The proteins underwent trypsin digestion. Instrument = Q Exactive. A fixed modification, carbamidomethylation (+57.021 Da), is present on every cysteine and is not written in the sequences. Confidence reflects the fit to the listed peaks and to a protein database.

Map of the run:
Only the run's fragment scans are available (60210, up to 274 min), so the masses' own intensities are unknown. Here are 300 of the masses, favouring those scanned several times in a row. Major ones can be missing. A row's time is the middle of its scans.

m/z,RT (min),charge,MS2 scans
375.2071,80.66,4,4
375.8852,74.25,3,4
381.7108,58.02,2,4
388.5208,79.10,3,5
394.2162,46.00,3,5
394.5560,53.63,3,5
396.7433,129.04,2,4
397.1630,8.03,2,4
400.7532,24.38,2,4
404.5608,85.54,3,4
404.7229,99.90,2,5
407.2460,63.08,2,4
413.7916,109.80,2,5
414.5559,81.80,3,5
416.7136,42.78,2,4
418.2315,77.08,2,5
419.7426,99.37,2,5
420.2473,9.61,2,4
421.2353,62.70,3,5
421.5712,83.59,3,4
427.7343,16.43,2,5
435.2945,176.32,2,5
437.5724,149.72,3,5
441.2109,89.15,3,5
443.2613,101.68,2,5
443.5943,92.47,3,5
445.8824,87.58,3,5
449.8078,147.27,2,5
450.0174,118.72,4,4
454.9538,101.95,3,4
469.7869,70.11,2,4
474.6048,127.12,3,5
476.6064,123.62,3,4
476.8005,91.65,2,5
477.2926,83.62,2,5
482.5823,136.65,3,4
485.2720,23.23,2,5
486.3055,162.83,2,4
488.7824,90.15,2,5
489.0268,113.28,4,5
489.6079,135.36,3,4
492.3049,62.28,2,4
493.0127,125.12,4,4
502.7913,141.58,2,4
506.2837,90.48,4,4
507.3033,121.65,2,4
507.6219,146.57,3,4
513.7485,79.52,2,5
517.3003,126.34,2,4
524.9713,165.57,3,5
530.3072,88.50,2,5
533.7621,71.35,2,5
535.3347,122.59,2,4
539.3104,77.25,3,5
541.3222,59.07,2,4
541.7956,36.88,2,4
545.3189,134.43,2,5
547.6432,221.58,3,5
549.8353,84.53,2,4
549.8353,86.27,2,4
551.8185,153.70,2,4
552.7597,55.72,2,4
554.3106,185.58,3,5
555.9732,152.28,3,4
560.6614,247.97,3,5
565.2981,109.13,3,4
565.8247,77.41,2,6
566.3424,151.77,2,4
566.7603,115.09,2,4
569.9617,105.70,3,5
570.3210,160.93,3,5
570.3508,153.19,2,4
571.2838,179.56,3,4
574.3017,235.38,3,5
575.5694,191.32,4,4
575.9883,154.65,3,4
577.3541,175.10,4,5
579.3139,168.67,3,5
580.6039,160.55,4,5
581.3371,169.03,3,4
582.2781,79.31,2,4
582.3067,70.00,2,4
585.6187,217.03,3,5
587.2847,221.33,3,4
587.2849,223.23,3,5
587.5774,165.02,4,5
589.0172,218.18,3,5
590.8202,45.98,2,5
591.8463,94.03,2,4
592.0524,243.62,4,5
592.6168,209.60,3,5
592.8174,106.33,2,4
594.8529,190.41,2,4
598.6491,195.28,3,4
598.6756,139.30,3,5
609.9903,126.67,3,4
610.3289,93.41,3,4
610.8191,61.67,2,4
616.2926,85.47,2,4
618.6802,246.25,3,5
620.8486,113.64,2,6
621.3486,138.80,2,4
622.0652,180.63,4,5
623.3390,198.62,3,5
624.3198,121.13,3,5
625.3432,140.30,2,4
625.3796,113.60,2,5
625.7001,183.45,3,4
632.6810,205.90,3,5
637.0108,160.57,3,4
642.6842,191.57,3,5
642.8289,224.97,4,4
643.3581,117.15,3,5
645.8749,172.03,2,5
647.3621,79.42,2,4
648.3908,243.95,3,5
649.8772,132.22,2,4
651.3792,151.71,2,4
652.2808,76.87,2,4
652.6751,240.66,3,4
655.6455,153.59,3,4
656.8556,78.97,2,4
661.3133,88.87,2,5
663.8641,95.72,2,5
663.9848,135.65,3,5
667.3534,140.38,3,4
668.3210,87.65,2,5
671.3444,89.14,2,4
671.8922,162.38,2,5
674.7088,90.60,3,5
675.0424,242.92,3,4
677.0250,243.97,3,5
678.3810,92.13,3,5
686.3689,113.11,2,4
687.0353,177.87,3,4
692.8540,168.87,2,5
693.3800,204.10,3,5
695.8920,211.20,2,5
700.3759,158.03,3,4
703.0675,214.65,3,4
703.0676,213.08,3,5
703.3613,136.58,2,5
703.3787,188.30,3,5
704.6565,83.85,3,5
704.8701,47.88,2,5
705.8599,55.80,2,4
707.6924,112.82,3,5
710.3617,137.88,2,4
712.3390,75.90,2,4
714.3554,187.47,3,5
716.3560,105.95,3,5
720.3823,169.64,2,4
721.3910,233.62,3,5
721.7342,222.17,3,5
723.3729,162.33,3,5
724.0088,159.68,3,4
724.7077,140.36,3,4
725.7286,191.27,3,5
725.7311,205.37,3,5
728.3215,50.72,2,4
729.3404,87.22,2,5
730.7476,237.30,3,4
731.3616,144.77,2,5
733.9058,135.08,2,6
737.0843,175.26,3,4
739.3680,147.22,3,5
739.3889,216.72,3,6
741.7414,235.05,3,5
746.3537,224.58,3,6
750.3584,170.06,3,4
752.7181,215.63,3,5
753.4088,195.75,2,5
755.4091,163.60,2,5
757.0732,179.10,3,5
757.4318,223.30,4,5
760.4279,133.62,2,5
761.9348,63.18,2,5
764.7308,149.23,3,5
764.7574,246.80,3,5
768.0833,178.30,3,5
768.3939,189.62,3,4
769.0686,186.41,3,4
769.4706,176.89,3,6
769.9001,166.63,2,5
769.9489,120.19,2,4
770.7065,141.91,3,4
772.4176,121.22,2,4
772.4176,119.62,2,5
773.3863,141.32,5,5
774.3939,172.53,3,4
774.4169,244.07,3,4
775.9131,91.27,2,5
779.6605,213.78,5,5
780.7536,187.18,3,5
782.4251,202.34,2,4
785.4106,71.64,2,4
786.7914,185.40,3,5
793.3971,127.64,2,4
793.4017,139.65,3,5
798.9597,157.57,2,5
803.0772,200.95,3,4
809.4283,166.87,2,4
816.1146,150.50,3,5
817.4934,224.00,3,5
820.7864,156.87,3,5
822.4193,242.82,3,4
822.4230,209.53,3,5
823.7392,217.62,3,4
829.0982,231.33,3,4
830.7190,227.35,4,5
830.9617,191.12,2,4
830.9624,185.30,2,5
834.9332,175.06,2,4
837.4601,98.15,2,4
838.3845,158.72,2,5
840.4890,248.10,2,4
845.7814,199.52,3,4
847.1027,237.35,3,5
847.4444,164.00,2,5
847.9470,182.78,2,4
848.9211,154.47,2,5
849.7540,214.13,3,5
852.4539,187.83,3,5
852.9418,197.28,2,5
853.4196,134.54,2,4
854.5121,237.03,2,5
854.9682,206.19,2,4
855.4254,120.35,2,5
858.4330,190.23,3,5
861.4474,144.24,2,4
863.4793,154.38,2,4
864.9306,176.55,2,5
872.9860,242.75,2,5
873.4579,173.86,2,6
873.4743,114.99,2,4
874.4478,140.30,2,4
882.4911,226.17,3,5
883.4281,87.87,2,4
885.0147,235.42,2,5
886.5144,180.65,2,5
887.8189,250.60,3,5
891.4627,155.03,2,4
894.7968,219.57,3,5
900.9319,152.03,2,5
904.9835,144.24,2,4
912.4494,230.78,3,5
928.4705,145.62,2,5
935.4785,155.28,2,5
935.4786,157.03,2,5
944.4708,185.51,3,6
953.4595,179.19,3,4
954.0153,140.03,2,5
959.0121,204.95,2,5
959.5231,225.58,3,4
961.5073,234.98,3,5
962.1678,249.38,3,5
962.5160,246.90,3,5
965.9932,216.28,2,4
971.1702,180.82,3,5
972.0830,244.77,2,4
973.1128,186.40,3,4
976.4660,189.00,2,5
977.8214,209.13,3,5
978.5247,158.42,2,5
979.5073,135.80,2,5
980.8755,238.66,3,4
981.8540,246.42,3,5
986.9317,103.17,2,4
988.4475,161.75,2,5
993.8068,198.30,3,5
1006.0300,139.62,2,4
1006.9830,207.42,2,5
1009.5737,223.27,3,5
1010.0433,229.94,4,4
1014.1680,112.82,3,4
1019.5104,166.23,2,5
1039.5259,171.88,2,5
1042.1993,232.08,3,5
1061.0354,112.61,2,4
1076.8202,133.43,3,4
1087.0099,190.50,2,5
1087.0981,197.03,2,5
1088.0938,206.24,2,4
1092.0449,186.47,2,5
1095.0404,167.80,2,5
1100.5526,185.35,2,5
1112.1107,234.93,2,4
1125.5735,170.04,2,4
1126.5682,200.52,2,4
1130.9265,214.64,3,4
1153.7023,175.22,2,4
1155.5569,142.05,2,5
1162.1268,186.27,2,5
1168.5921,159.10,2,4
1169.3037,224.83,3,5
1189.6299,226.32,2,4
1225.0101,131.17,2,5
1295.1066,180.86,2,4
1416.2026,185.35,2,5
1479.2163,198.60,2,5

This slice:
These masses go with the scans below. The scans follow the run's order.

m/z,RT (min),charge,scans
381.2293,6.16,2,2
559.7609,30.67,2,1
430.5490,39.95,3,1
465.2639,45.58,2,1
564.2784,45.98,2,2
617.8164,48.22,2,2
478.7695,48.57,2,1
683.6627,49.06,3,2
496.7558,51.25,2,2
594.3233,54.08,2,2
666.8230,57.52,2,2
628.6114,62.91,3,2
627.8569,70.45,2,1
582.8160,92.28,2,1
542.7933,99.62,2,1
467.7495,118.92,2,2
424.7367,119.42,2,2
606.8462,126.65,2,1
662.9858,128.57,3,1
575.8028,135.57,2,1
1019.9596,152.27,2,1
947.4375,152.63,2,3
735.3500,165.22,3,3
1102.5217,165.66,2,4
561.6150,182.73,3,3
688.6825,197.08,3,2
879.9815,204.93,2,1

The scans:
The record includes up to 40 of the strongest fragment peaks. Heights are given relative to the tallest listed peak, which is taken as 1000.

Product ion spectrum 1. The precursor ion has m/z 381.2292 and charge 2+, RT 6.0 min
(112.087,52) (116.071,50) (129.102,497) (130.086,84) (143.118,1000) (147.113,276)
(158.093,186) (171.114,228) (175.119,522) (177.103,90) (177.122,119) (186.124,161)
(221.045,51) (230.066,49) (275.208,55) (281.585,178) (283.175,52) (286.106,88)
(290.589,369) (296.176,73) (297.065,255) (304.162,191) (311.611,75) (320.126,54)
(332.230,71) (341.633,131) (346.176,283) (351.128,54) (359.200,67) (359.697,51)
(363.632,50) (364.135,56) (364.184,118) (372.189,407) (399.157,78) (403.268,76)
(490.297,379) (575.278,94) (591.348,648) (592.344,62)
Rank 1: GLTSAGKK
How sure: very likely
Matched peaks:
mz,ion
129.10,y1-H2O
130.09,y1-NH3
143.12,a2
147.11,y1
171.11,b2
275.21,y2
296.18,y6++
332.23,y3
403.27,y4
490.30,y5
591.35,y6

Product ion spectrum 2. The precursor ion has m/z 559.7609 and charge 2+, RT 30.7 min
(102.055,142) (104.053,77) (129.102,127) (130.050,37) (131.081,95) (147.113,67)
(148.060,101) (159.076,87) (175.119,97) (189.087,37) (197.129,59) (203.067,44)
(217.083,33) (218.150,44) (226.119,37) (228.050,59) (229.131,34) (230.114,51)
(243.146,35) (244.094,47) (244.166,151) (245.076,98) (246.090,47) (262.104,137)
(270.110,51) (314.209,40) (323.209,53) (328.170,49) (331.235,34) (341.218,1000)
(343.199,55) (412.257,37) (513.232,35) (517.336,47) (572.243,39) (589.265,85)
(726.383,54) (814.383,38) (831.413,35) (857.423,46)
Rank 1: ASENKPVMNE
How sure: near certain
Matched peaks:
mz,ion
102.06,imm. E
104.05,imm. M
130.05,y1-H2O
131.08,a2
148.06,y1
159.08,b2
244.09,y2-H2O
245.08,y2-NH3
262.10,y2
270.11,b3-H2O
328.17,PVM internal
513.23,b5-NH3
572.24,y5-NH3
589.27,y5
726.38,b7
814.38,y7-NH3
831.41,y7
857.42,b8

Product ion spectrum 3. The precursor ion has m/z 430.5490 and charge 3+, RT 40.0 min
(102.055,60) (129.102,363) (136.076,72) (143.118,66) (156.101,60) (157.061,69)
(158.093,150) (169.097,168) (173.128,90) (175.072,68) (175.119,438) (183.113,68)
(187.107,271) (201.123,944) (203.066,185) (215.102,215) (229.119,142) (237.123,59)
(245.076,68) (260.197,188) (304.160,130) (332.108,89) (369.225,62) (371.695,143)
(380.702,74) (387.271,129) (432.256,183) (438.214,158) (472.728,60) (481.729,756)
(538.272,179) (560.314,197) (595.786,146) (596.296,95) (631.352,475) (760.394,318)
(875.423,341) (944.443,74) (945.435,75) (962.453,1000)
Rank 1: VDISDEAQKER
How sure: toss-up
Alternatives: VDLSDEAQKER (toss-up)
Leucine and isoleucine cannot be told apart here.
Matched peaks under the best match:
mz,ion
102.06,imm. E
158.09,y1-NH3
173.13,IS-CO internal
175.07,SD-CO internal
175.12,y1
183.11,IS-H2O internal
187.11,a2
201.12,IS internal
203.07,SD internal
215.10,b2
229.12,DI internal
245.08,DE internal
304.16,y2
332.11,SDE internal
371.70,y6-H2O++
380.70,y6++
432.26,y3
438.21,y7++
472.73,y8-H2O++
481.73,y8++
538.27,y9++
560.31,y4
595.79,y10++
631.35,y5
760.39,y6
875.42,y7
944.44,y8-H2O
945.44,y8-NH3
962.45,y8

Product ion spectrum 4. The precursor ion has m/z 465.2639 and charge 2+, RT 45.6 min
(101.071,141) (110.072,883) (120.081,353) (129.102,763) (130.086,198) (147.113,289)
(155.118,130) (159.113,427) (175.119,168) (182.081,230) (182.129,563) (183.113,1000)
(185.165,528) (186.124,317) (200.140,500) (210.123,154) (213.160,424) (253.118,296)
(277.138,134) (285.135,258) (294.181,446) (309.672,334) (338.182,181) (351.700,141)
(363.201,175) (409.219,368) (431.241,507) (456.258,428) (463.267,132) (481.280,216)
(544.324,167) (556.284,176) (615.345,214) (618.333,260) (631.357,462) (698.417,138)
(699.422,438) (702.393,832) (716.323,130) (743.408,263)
Rank 1: QVASIHFK
How sure: near certain
Matched peaks:
mz,ion
101.07,a1
110.07,imm. H
120.08,imm. F
129.10,y1-H2O
130.09,y1-NH3
147.11,y1
200.14,a2
210.12,b2-H2O
285.14,HF internal
294.18,y2
309.67,b6-H2O++
338.18,SIH internal
351.70,y6++
409.22,ASIH internal
431.24,y3
456.26,p-H2O++
481.28,b5-H2O
544.32,y4
618.33,b6-H2O
631.36,y5
702.39,y6

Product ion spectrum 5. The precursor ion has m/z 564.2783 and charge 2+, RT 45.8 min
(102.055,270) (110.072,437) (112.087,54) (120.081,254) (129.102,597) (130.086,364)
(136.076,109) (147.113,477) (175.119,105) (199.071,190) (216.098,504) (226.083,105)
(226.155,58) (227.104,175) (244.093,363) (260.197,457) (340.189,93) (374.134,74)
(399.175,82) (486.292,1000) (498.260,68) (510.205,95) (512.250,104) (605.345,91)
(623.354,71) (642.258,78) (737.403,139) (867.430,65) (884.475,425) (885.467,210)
Rank 1: NEFNHPELK
How sure: near certain
Matched peaks:
mz,ion
102.06,imm. E
110.07,imm. H
120.08,imm. F
129.10,y1-H2O
130.09,y1-NH3
147.11,y1
216.10,a2
226.08,b2-H2O
227.10,PE internal
244.09,b2
260.20,y2
340.19,PEL internal
374.13,b3-NH3
399.18,FNH internal
486.29,y4
498.26,y8-H2O++
605.35,y5-H2O
623.35,y5
642.26,b5
737.40,y6
867.43,y7-NH3
884.48,y7

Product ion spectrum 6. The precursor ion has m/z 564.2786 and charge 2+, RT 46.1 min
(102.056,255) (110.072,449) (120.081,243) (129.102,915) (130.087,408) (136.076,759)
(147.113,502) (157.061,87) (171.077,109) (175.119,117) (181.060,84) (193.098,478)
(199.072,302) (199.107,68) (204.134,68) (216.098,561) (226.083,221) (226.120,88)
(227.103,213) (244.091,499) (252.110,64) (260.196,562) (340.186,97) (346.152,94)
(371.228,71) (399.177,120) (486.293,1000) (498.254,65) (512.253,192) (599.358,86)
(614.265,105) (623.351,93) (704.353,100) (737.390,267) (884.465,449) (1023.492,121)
Same precursor as scan 5 and at about the same time. Shared peaks include that scan's b2, y1, y2, y4, y5, y6 and y7.
Rank 1: NEFNHPELK
How sure: near certain
Matched peaks:
mz,ion
102.06,imm. E
110.07,imm. H
120.08,imm. F
129.10,y1-H2O
130.09,y1-NH3
147.11,y1
199.11,PE-CO internal
216.10,a2
226.08,b2-H2O
227.10,PE internal
244.09,b2
252.11,NH internal
260.20,y2
340.19,PEL internal
371.23,y3-H2O
399.18,FNH internal
486.29,y4
498.25,y8-H2O++
623.35,y5
737.39,y6
884.47,y7

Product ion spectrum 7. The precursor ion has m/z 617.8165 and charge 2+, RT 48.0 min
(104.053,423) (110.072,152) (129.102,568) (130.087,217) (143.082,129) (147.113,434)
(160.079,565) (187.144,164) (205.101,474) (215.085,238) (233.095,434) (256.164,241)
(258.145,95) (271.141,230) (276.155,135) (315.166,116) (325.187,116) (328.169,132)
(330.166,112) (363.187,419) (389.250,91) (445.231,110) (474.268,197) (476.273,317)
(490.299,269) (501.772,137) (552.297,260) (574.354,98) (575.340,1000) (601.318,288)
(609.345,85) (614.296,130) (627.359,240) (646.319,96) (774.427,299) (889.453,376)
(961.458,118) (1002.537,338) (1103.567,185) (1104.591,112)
Rank 1: MTLDFHTNKK
How sure: near certain
Matched peaks:
mz,ion
104.05,imm. M
110.07,imm. H
129.10,y1-H2O
130.09,y1-NH3
147.11,y1
205.10,a2
215.09,b2-H2O
233.10,b2
328.17,b3-H2O
330.17,TLD internal
389.25,y3
445.23,y7++
490.30,y4
501.77,y8++
552.30,y9++
609.35,y5-H2O
627.36,y5
774.43,y6
889.45,y7
1002.54,y8

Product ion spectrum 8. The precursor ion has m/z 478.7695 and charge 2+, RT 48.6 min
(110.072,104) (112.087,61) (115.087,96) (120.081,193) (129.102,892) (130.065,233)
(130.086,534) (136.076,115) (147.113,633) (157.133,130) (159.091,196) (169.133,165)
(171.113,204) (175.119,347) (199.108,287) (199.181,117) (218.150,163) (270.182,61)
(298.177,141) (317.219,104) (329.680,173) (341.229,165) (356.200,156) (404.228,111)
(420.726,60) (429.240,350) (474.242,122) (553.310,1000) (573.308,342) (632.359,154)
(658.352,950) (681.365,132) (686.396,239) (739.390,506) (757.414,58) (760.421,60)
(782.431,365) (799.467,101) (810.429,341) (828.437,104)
Rank 1: ALRPDWAK
How sure: very likely
Matched peaks:
mz,ion
112.09,imm. R-NH3
129.10,y1-H2O
130.09,y1-NH3
147.11,y1
157.13,a2
159.09,imm. W
218.15,y2
341.23,b3
404.23,y3
553.31,b5
739.39,b6
782.43,a7
810.43,b7

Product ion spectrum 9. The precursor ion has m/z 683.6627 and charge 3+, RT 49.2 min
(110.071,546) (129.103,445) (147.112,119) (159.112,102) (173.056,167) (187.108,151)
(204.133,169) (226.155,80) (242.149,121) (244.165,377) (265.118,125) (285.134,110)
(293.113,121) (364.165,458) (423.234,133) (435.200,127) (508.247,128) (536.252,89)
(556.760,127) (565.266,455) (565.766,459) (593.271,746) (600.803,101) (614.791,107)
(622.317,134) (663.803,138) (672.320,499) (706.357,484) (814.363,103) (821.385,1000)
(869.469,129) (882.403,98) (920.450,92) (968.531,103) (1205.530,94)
Rank 1: VSVHHFHGNNVDLGTACGK
How sure: near certain
Matched peaks:
mz,ion
110.07,imm. H
129.10,y1-H2O
147.11,y1
159.11,a2
187.11,b2
204.13,y2
285.13,HF internal
364.17,y3
423.23,b4
435.20,y4
508.25,b9++
536.25,y5
556.76,b10-NH3++
565.27,b10++
565.77,y11-H2O++
593.27,y6
614.79,b11++
663.80,b12-NH3++
672.32,b12++
706.36,y7
821.39,y8
882.40,y16++
920.45,y9

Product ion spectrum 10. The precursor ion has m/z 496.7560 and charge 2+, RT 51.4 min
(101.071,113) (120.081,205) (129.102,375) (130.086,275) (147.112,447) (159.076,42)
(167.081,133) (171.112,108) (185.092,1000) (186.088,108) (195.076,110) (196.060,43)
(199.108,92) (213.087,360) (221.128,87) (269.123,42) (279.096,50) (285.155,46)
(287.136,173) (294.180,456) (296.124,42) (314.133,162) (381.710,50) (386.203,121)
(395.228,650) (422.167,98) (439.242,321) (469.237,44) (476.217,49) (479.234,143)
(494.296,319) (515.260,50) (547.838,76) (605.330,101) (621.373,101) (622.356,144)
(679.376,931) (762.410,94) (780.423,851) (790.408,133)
Rank 1: DPTGQVTFK
How sure: near certain
Matched peaks:
mz,ion
101.07,imm. Q
120.08,imm. F
129.10,y1-H2O
130.09,y1-NH3
147.11,y1
159.08,TG internal
171.11,PT-CO internal
185.09,a2
186.09,GQ internal
195.08,b2-H2O
199.11,PT internal
213.09,b2
269.12,TGQ-H2O internal
285.16,GQV internal
287.14,TGQ internal
294.18,y2
296.12,b3-H2O
314.13,b3
381.71,y7-H2O++
386.20,TGQV internal
395.23,y3
439.24,y8++
494.30,y4
605.33,y5-NH3
622.36,y5
679.38,y6
762.41,y7-H2O
780.42,y7

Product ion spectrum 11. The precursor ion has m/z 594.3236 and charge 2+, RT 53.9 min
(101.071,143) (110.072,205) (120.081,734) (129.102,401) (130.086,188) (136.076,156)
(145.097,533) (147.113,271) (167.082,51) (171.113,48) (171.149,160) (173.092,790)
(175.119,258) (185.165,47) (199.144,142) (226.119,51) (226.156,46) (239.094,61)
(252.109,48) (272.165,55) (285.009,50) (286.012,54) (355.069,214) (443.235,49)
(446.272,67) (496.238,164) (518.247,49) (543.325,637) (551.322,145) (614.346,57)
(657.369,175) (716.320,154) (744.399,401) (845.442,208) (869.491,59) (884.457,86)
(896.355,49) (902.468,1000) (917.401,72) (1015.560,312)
Rank 1: TALGTSNPSALR
How sure: near certain
Matched peaks:
mz,ion
145.10,a2
171.11,LG internal
173.09,b2
175.12,y1
446.27,y4
543.33,y5
657.37,y6
744.40,y7
845.44,y8
884.46,y9-H2O
902.47,y9
1015.56,y10

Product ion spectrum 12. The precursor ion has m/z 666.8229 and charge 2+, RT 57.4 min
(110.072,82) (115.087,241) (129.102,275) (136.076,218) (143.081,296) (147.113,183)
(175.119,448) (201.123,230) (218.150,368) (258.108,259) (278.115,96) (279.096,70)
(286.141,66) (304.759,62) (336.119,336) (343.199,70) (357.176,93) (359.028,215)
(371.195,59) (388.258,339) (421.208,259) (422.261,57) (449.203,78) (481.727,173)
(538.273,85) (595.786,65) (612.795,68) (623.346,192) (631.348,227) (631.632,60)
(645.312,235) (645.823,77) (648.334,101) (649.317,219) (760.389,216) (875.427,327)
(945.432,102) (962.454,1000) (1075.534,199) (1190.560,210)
Rank 1: (carb)-VDISDEAQKER
How sure: toss-up
Alternatives: (carb)-VDLSDEAQKER (long shot)
Leucine and isoleucine cannot be told apart here.
Matched peaks under the best match:
mz,ion
115.09,a1
143.08,b1
175.12,y1
201.12,IS internal
258.11,b2
343.20,a3
371.20,b3
481.73,y8++
538.27,y9++
595.79,y10++
631.35,y5
760.39,y6
875.43,y7
945.43,y8-NH3
962.45,y8
1075.53,y9
1190.56,y10

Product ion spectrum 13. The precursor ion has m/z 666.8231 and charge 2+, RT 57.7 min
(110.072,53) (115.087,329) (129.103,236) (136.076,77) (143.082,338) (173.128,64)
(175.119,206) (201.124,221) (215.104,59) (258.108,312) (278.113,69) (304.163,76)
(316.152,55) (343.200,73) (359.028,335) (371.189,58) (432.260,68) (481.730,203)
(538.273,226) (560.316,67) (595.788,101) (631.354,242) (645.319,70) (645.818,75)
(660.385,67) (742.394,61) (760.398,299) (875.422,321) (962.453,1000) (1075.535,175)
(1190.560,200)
Rank 1: (carb)-VDISDEAQKER
How sure: toss-up
Alternatives: (carb)-VDLSDEAQKER (long shot)
Leucine and isoleucine cannot be told apart here.
Matched peaks under the best match:
mz,ion
115.09,a1
143.08,b1
173.13,IS-CO internal
175.12,y1
201.12,IS internal
258.11,b2
304.16,y2
316.15,DIS internal
343.20,a3
371.19,b3
432.26,y3
481.73,y8++
538.27,y9++
560.32,y4
595.79,y10++
631.35,y5
742.39,y6-H2O
760.40,y6
875.42,y7
962.45,y8
1075.54,y9
1190.56,y10

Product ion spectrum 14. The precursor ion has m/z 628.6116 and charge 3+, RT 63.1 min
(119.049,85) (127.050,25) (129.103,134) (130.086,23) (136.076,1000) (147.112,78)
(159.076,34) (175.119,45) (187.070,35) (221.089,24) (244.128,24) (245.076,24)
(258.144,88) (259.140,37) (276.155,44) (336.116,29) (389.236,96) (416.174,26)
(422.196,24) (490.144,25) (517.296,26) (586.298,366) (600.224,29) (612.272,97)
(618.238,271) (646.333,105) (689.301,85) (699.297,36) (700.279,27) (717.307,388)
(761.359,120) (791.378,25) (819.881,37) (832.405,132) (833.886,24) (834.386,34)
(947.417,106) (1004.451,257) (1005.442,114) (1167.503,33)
Rank 1: KDGDSDVYGDADEQLEK
How sure: near certain
Matched peaks:
mz,ion
129.10,y1-H2O
130.09,y1-NH3
136.08,imm. Y
147.11,y1
159.08,DA-CO internal
187.07,DA internal
221.09,YG internal
244.13,b2
245.08,DE internal
258.14,y2-H2O
276.16,y2
336.12,YGD internal
389.24,y3
416.17,b4
517.30,y4
600.22,b6-H2O
618.24,b6
646.33,y5
689.30,a7
699.30,b7-H2O
700.28,b7-NH3
717.31,b7
761.36,y6
832.41,y7
947.42,y8
1004.45,y9
1167.50,y10

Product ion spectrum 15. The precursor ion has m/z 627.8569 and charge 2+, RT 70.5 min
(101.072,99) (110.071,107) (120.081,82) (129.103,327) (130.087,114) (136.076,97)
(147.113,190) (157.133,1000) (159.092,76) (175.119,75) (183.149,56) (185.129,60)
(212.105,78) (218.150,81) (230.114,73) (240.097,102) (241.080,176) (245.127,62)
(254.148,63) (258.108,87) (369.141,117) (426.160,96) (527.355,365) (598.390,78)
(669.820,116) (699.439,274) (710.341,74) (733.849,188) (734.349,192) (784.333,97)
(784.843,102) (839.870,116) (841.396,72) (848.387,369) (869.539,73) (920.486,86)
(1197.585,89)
Rank 1: QEQGITAPLVAK
How sure: near certain
Matched peaks:
mz,ion
101.07,a1
129.10,y1-H2O
130.09,y1-NH3
147.11,y1
218.15,y2
230.11,a2
240.10,b2-H2O
241.08,b2-NH3
258.11,b2
369.14,b3-NH3
426.16,b4-NH3
527.36,y5
598.39,y6
699.44,y7
710.34,b7-H2O
869.54,y9
920.49,b9-H2O

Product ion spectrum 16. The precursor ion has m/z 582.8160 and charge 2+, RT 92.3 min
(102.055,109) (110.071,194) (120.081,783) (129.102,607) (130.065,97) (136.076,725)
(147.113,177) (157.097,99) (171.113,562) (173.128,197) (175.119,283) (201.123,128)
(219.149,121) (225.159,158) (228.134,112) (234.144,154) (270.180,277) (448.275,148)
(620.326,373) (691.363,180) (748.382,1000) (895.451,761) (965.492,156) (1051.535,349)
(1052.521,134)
Rank 1: IGVFGAGDTISK
How sure: near certain
Matched peaks:
mz,ion
120.08,imm. F
129.10,y1-H2O
147.11,y1
157.10,GV internal
171.11,b2
173.13,IS-CO internal
201.12,IS internal
234.14,y2
270.18,b3
448.28,y4
620.33,y6
691.36,y7
748.38,y8
895.45,y9
1051.54,y11

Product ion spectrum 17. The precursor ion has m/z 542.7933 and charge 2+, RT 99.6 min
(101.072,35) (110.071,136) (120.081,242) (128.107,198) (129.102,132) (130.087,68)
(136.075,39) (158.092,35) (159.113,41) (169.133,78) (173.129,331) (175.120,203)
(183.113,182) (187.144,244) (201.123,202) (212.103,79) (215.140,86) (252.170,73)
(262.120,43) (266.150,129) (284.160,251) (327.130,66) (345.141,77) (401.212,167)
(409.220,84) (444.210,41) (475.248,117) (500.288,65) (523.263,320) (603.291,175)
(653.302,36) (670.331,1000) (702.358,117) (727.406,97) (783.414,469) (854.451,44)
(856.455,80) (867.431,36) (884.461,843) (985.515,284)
Rank 1: VTTLFNYAR
How sure: near certain
Matched peaks:
mz,ion
120.08,imm. F
136.08,imm. Y
158.09,y1-NH3
173.13,a2
175.12,y1
183.11,b2-H2O
187.14,TL-CO internal
201.12,b2
215.14,TL internal
262.12,FN internal
284.16,b3-H2O
409.22,y3
523.26,y4
653.30,y5-NH3
670.33,y5
783.41,y6
867.43,y7-NH3
884.46,y7
985.52,y8

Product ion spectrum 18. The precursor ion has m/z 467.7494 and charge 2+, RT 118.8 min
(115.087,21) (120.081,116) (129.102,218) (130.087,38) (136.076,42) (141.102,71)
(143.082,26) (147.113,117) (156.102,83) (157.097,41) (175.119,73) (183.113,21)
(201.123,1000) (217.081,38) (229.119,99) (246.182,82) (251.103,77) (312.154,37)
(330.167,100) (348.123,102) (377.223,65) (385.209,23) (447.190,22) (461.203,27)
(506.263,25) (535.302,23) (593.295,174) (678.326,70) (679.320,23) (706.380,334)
Rank 1: DILSEMVK
How sure: near certain
Matched peaks:
mz,ion
129.10,y1-H2O
130.09,y1-NH3
147.11,y1
201.12,a2
217.08,SE internal
229.12,b2
246.18,y2
312.15,LSE-H2O internal
330.17,LSE internal
348.12,SEM internal
377.22,y3
447.19,SEMV internal
506.26,y4
593.30,y5
706.38,y6

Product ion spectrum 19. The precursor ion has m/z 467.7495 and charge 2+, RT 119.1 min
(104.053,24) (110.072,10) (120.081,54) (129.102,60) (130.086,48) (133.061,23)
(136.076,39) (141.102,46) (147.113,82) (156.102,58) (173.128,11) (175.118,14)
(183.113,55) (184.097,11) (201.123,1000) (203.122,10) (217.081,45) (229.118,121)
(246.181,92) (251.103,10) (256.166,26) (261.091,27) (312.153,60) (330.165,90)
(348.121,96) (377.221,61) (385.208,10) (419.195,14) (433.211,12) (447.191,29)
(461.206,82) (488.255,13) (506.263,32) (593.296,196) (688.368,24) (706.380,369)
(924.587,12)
Same precursor as scan 18 and at about the same time. Shared peaks include that scan's b2, y1, y2, y3, y4, y5 and y6.
Rank 1: DILSEMVK
How sure: near certain
Matched peaks:
mz,ion
104.05,imm. M
129.10,y1-H2O
130.09,y1-NH3
147.11,y1
201.12,a2
217.08,SE internal
229.12,b2
246.18,y2
261.09,EM internal
312.15,LSE-H2O internal
330.17,LSE internal
348.12,SEM internal
377.22,y3
447.19,SEMV internal
461.21,LSEM internal
488.26,y4-H2O
506.26,y4
593.30,y5
688.37,y6-H2O
706.38,y6

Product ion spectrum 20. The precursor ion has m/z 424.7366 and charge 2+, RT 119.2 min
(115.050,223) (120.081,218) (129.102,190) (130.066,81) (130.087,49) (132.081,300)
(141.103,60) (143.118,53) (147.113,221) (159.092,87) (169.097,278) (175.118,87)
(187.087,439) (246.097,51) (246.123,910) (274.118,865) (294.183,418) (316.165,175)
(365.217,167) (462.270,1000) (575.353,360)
Rank 1: SWIPAFK
How sure: very likely
Matched peaks:
mz,ion
120.08,imm. F
129.10,y1-H2O
130.09,y1-NH3
141.10,PA-CO internal
147.11,y1
159.09,imm. W
169.10,PA internal
246.12,a2
274.12,b2
294.18,y2
316.17,PAF internal
365.22,y3
462.27,y4
575.35,y5

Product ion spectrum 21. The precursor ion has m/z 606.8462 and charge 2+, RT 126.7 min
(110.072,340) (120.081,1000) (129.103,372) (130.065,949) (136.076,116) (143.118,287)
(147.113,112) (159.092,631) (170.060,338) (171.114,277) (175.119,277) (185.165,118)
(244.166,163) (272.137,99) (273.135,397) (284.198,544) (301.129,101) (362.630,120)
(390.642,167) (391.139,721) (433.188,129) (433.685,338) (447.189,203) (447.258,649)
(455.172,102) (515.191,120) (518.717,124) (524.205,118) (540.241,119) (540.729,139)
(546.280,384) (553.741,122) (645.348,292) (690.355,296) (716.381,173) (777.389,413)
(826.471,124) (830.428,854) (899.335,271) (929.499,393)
Rank 1: GLLVNAVAWNR
How sure: near certain
Matched peaks:
mz,ion
143.12,a2
159.09,imm. W
171.11,b2
175.12,y1
272.14,y2-NH3
284.20,b3
546.28,y4
645.35,y5
716.38,y6
830.43,y7
929.50,y8

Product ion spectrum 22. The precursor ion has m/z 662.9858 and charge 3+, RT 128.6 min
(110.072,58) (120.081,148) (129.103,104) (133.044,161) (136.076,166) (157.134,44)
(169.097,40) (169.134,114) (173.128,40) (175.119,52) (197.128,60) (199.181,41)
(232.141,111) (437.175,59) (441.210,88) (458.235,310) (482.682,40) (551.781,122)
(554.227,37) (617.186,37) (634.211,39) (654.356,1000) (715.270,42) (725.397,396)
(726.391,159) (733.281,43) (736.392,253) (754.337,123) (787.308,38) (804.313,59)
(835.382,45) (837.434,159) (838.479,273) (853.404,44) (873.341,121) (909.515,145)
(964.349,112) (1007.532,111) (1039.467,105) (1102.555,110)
Rank 1: QDMSGDVACLAIAPVPEGR as its M+1 isotope
How sure: near certain
Matched peaks:
mz,ion
133.04,imm. C(cam)
169.10,AP internal
169.13,PV-CO internal
175.12,y1
197.13,PV internal
232.14,y2
441.21,y4-NH3
458.24,y4
617.19,b6-NH3
634.21,b6
654.36,y6
715.27,b7-H2O
725.40,y7
733.28,b7
804.31,b8
838.48,y8
909.52,y9
964.35,b9

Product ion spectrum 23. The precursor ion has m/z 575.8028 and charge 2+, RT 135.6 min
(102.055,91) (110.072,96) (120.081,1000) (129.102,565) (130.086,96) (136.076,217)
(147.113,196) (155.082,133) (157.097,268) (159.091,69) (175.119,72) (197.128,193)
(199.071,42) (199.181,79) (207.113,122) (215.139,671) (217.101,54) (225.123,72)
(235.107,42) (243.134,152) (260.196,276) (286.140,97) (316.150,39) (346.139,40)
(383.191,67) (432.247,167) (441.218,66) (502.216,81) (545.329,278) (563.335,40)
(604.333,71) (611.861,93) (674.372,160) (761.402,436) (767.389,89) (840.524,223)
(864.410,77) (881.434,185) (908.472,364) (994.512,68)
Rank 1: ELFSELGDLK
How sure: near certain
Matched peaks:
mz,ion
102.06,a1
120.08,imm. F
129.10,y1-H2O
130.09,y1-NH3
147.11,y1
207.11,FS-CO internal
215.14,a2
225.12,b2-H2O
235.11,FS internal
243.13,b2
260.20,y2
286.14,LGD internal
432.25,y4
545.33,y5
674.37,y6
761.40,y7
908.47,y8

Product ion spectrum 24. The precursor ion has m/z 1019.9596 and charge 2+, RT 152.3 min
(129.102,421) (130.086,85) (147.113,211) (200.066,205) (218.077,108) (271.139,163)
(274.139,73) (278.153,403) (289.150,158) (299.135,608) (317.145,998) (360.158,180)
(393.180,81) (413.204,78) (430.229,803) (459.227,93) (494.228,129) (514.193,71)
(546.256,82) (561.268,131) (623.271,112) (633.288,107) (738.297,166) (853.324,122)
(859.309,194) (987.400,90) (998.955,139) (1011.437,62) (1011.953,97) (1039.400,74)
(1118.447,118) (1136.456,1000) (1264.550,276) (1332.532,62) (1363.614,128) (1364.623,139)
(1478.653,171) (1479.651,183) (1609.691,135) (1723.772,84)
Rank 1: (carb)-SSVLMDVKPWDDETDMK
How sure: very likely
Matched peaks:
mz,ion
129.10,y1-H2O
130.09,y1-NH3
147.11,y1
200.07,b2-H2O
218.08,b2
278.15,y2
289.15,a3
299.14,b3-H2O
317.15,b3
360.16,LMD internal
393.18,y3
430.23,b4
459.23,VLMD internal
494.23,y4
514.19,PWDD internal
561.27,b5
623.27,y5
738.30,y6
853.32,y7
1011.44,p-NH3++
1039.40,y8
1118.45,y9-H2O
1136.46,y9
1264.55,y10
1363.61,y11
1364.62,y11 13C
1478.65,y12
1479.65,y12 13C
1609.69,y13

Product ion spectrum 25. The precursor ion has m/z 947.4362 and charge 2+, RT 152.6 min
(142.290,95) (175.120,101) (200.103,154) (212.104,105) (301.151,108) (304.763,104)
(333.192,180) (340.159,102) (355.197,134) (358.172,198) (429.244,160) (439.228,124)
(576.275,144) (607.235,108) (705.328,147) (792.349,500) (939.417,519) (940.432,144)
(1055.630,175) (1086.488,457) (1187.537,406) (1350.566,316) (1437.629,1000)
Rank 1: AGATGVSYTFFSEQDWK
How sure: near certain
Matched peaks:
mz,ion
200.10,b3
301.15,b4
333.19,y2
340.16,b5-H2O
358.17,b5
439.23,b6-H2O
576.28,y4
792.35,y6
939.42,y7
1086.49,y8
1187.54,y9
1437.63,y11

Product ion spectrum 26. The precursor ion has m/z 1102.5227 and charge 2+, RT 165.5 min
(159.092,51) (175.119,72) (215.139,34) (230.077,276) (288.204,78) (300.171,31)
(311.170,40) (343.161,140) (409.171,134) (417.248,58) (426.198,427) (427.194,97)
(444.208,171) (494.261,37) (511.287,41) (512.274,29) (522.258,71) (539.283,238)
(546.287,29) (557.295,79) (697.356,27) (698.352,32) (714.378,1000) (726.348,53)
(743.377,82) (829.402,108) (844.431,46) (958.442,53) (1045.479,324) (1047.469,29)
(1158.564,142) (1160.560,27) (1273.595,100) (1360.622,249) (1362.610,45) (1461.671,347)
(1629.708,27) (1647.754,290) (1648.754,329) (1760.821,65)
Rank 1: DNLTLWTSDISEDPAEEIR
How sure: near certain
Matched peaks:
mz,ion
159.09,imm. W
175.12,y1
215.14,LT internal
230.08,b2
288.20,y2
300.17,LW internal
343.16,b3
417.25,y3
426.20,b4-H2O
444.21,b4
539.28,b5-H2O
546.29,y4
557.30,b5
697.36,y6-NH3
714.38,y6
726.35,b6-NH3
743.38,b6
829.40,y7
844.43,b7
958.44,y8
1045.48,y9
1158.56,y10
1273.60,y11
1360.62,y12
1461.67,y13
1647.75,y14
1648.75,y14 13C
1760.82,y15

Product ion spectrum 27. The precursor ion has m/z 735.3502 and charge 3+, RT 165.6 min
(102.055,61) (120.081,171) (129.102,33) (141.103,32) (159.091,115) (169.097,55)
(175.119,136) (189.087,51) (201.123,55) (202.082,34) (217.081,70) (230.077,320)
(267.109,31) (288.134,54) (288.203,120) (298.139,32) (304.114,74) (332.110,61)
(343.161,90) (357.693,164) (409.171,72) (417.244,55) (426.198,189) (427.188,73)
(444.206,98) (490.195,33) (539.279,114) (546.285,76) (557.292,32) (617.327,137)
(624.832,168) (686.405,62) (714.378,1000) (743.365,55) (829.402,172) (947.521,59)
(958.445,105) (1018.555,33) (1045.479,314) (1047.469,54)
The same neutral mass as scan 26, in a different charge state and at about the same time. The peaks in common include scan 26's y1, y2, y3, y4, y6, y7, y8 and y9.
Rank 1: DNLTLWTSDISEDPAEEIR
How sure: near certain
Matched peaks:
mz,ion
102.06,imm. E
141.10,PA-CO internal
159.09,imm. W
169.10,PA internal
175.12,y1
189.09,TS internal
201.12,IS internal
202.08,a2
217.08,SE internal
230.08,b2
288.13,WT internal
288.20,y2
298.14,PAE internal
304.11,TSD internal
332.11,SED internal
343.16,b3
357.69,y6++
417.24,y3
426.20,b4-H2O
444.21,b4
490.20,WTSD internal
539.28,b5-H2O
546.29,y4
557.29,b5
617.33,y5
714.38,y6
743.37,b6
829.40,y7
958.45,y8
1045.48,y9

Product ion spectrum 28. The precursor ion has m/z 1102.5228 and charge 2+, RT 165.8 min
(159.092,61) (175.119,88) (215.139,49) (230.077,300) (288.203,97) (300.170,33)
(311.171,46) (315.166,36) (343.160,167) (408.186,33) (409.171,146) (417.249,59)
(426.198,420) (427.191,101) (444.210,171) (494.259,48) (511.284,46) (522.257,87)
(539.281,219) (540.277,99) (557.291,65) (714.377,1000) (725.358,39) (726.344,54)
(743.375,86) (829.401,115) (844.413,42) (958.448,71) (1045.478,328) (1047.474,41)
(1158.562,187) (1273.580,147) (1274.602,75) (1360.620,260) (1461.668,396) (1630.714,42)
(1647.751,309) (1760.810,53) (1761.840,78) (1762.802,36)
The same precursor as scan 26 and at about the same time. Shared peaks include that scan's y8, y9, y10, y11, y12, y13, y14 and y15.
Rank 1: DNLTLWTSDISEDPAEEIR
How sure: near certain
Matched peaks:
mz,ion
159.09,imm. W
175.12,y1
215.14,LT internal
230.08,b2
288.20,y2
300.17,LW internal
315.17,a3
343.16,b3
417.25,y3
426.20,b4-H2O
444.21,b4
539.28,b5-H2O
557.29,b5
714.38,y6
725.36,b6-H2O
726.34,b6-NH3
743.38,b6
829.40,y7
844.41,b7
958.45,y8
1045.48,y9
1158.56,y10
1273.58,y11
1360.62,y12
1461.67,y13
1630.71,y14-NH3
1647.75,y14
1760.81,y15

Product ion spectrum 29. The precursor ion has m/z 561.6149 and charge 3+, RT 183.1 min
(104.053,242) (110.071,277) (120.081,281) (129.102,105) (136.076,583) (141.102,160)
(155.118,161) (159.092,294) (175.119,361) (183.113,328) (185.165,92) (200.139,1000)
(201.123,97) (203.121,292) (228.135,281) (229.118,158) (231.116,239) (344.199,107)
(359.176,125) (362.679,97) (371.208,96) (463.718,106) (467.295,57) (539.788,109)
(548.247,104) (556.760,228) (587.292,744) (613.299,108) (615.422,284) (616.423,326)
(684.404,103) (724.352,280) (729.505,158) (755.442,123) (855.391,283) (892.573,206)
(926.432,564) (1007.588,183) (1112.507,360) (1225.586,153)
Rank 1: no reliable match

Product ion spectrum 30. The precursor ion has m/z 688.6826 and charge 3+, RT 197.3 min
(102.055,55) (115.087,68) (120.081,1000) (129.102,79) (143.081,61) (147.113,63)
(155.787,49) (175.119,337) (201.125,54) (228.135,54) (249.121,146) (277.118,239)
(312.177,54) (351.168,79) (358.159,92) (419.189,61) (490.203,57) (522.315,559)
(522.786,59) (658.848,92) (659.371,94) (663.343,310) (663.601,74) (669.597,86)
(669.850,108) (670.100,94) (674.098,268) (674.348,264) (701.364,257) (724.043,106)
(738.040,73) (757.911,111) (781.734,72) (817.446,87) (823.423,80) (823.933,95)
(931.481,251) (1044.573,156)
Rank 1: no peptide assigned

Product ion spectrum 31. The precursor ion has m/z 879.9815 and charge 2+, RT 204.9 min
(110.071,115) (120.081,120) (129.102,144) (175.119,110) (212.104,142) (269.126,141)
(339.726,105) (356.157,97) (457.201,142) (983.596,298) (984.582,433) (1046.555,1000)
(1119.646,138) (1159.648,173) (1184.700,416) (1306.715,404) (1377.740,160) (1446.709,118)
Rank 1: GPNLAFLPVLAFEGGTR
How sure: very likely
Matched peaks:
mz,ion
120.08,imm. F
175.12,y1
212.10,PN internal
269.13,b3
1046.56,y10
1159.65,y11
1306.72,y12
1377.74,y13

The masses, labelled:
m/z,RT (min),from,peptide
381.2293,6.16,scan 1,GLTSAGKK
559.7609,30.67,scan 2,ASENKPVMNE
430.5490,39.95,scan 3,VDISDEAQKER (I or L uncertain)
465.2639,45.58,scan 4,QVASIHFK
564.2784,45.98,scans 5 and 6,NEFNHPELK
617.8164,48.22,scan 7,MTLDFHTNKK
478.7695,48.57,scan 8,ALRPDWAK
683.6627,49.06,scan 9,VSVHHFHGNNVDLGTACGK
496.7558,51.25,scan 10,DPTGQVTFK
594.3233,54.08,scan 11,TALGTSNPSALR
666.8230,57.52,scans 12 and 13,(carb)-VDISDEAQKER (I or L uncertain)
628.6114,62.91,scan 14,KDGDSDVYGDADEQLEK
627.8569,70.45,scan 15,QEQGITAPLVAK
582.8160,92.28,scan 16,IGVFGAGDTISK
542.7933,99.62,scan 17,VTTLFNYAR
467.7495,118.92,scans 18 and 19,DILSEMVK
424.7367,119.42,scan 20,SWIPAFK
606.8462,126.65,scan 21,GLLVNAVAWNR
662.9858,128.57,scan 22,QDMSGDVACLAIAPVPEGR as its M+1 isotope
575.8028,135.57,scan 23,ELFSELGDLK
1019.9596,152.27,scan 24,(carb)-SSVLMDVKPWDDETDMK
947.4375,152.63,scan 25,AGATGVSYTFFSEQDWK
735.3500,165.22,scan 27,DNLTLWTSDISEDPAEEIR
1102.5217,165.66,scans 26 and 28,DNLTLWTSDISEDPAEEIR
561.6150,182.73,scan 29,unassigned
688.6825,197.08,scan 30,unassigned
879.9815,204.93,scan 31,GPNLAFLPVLAFEGGTR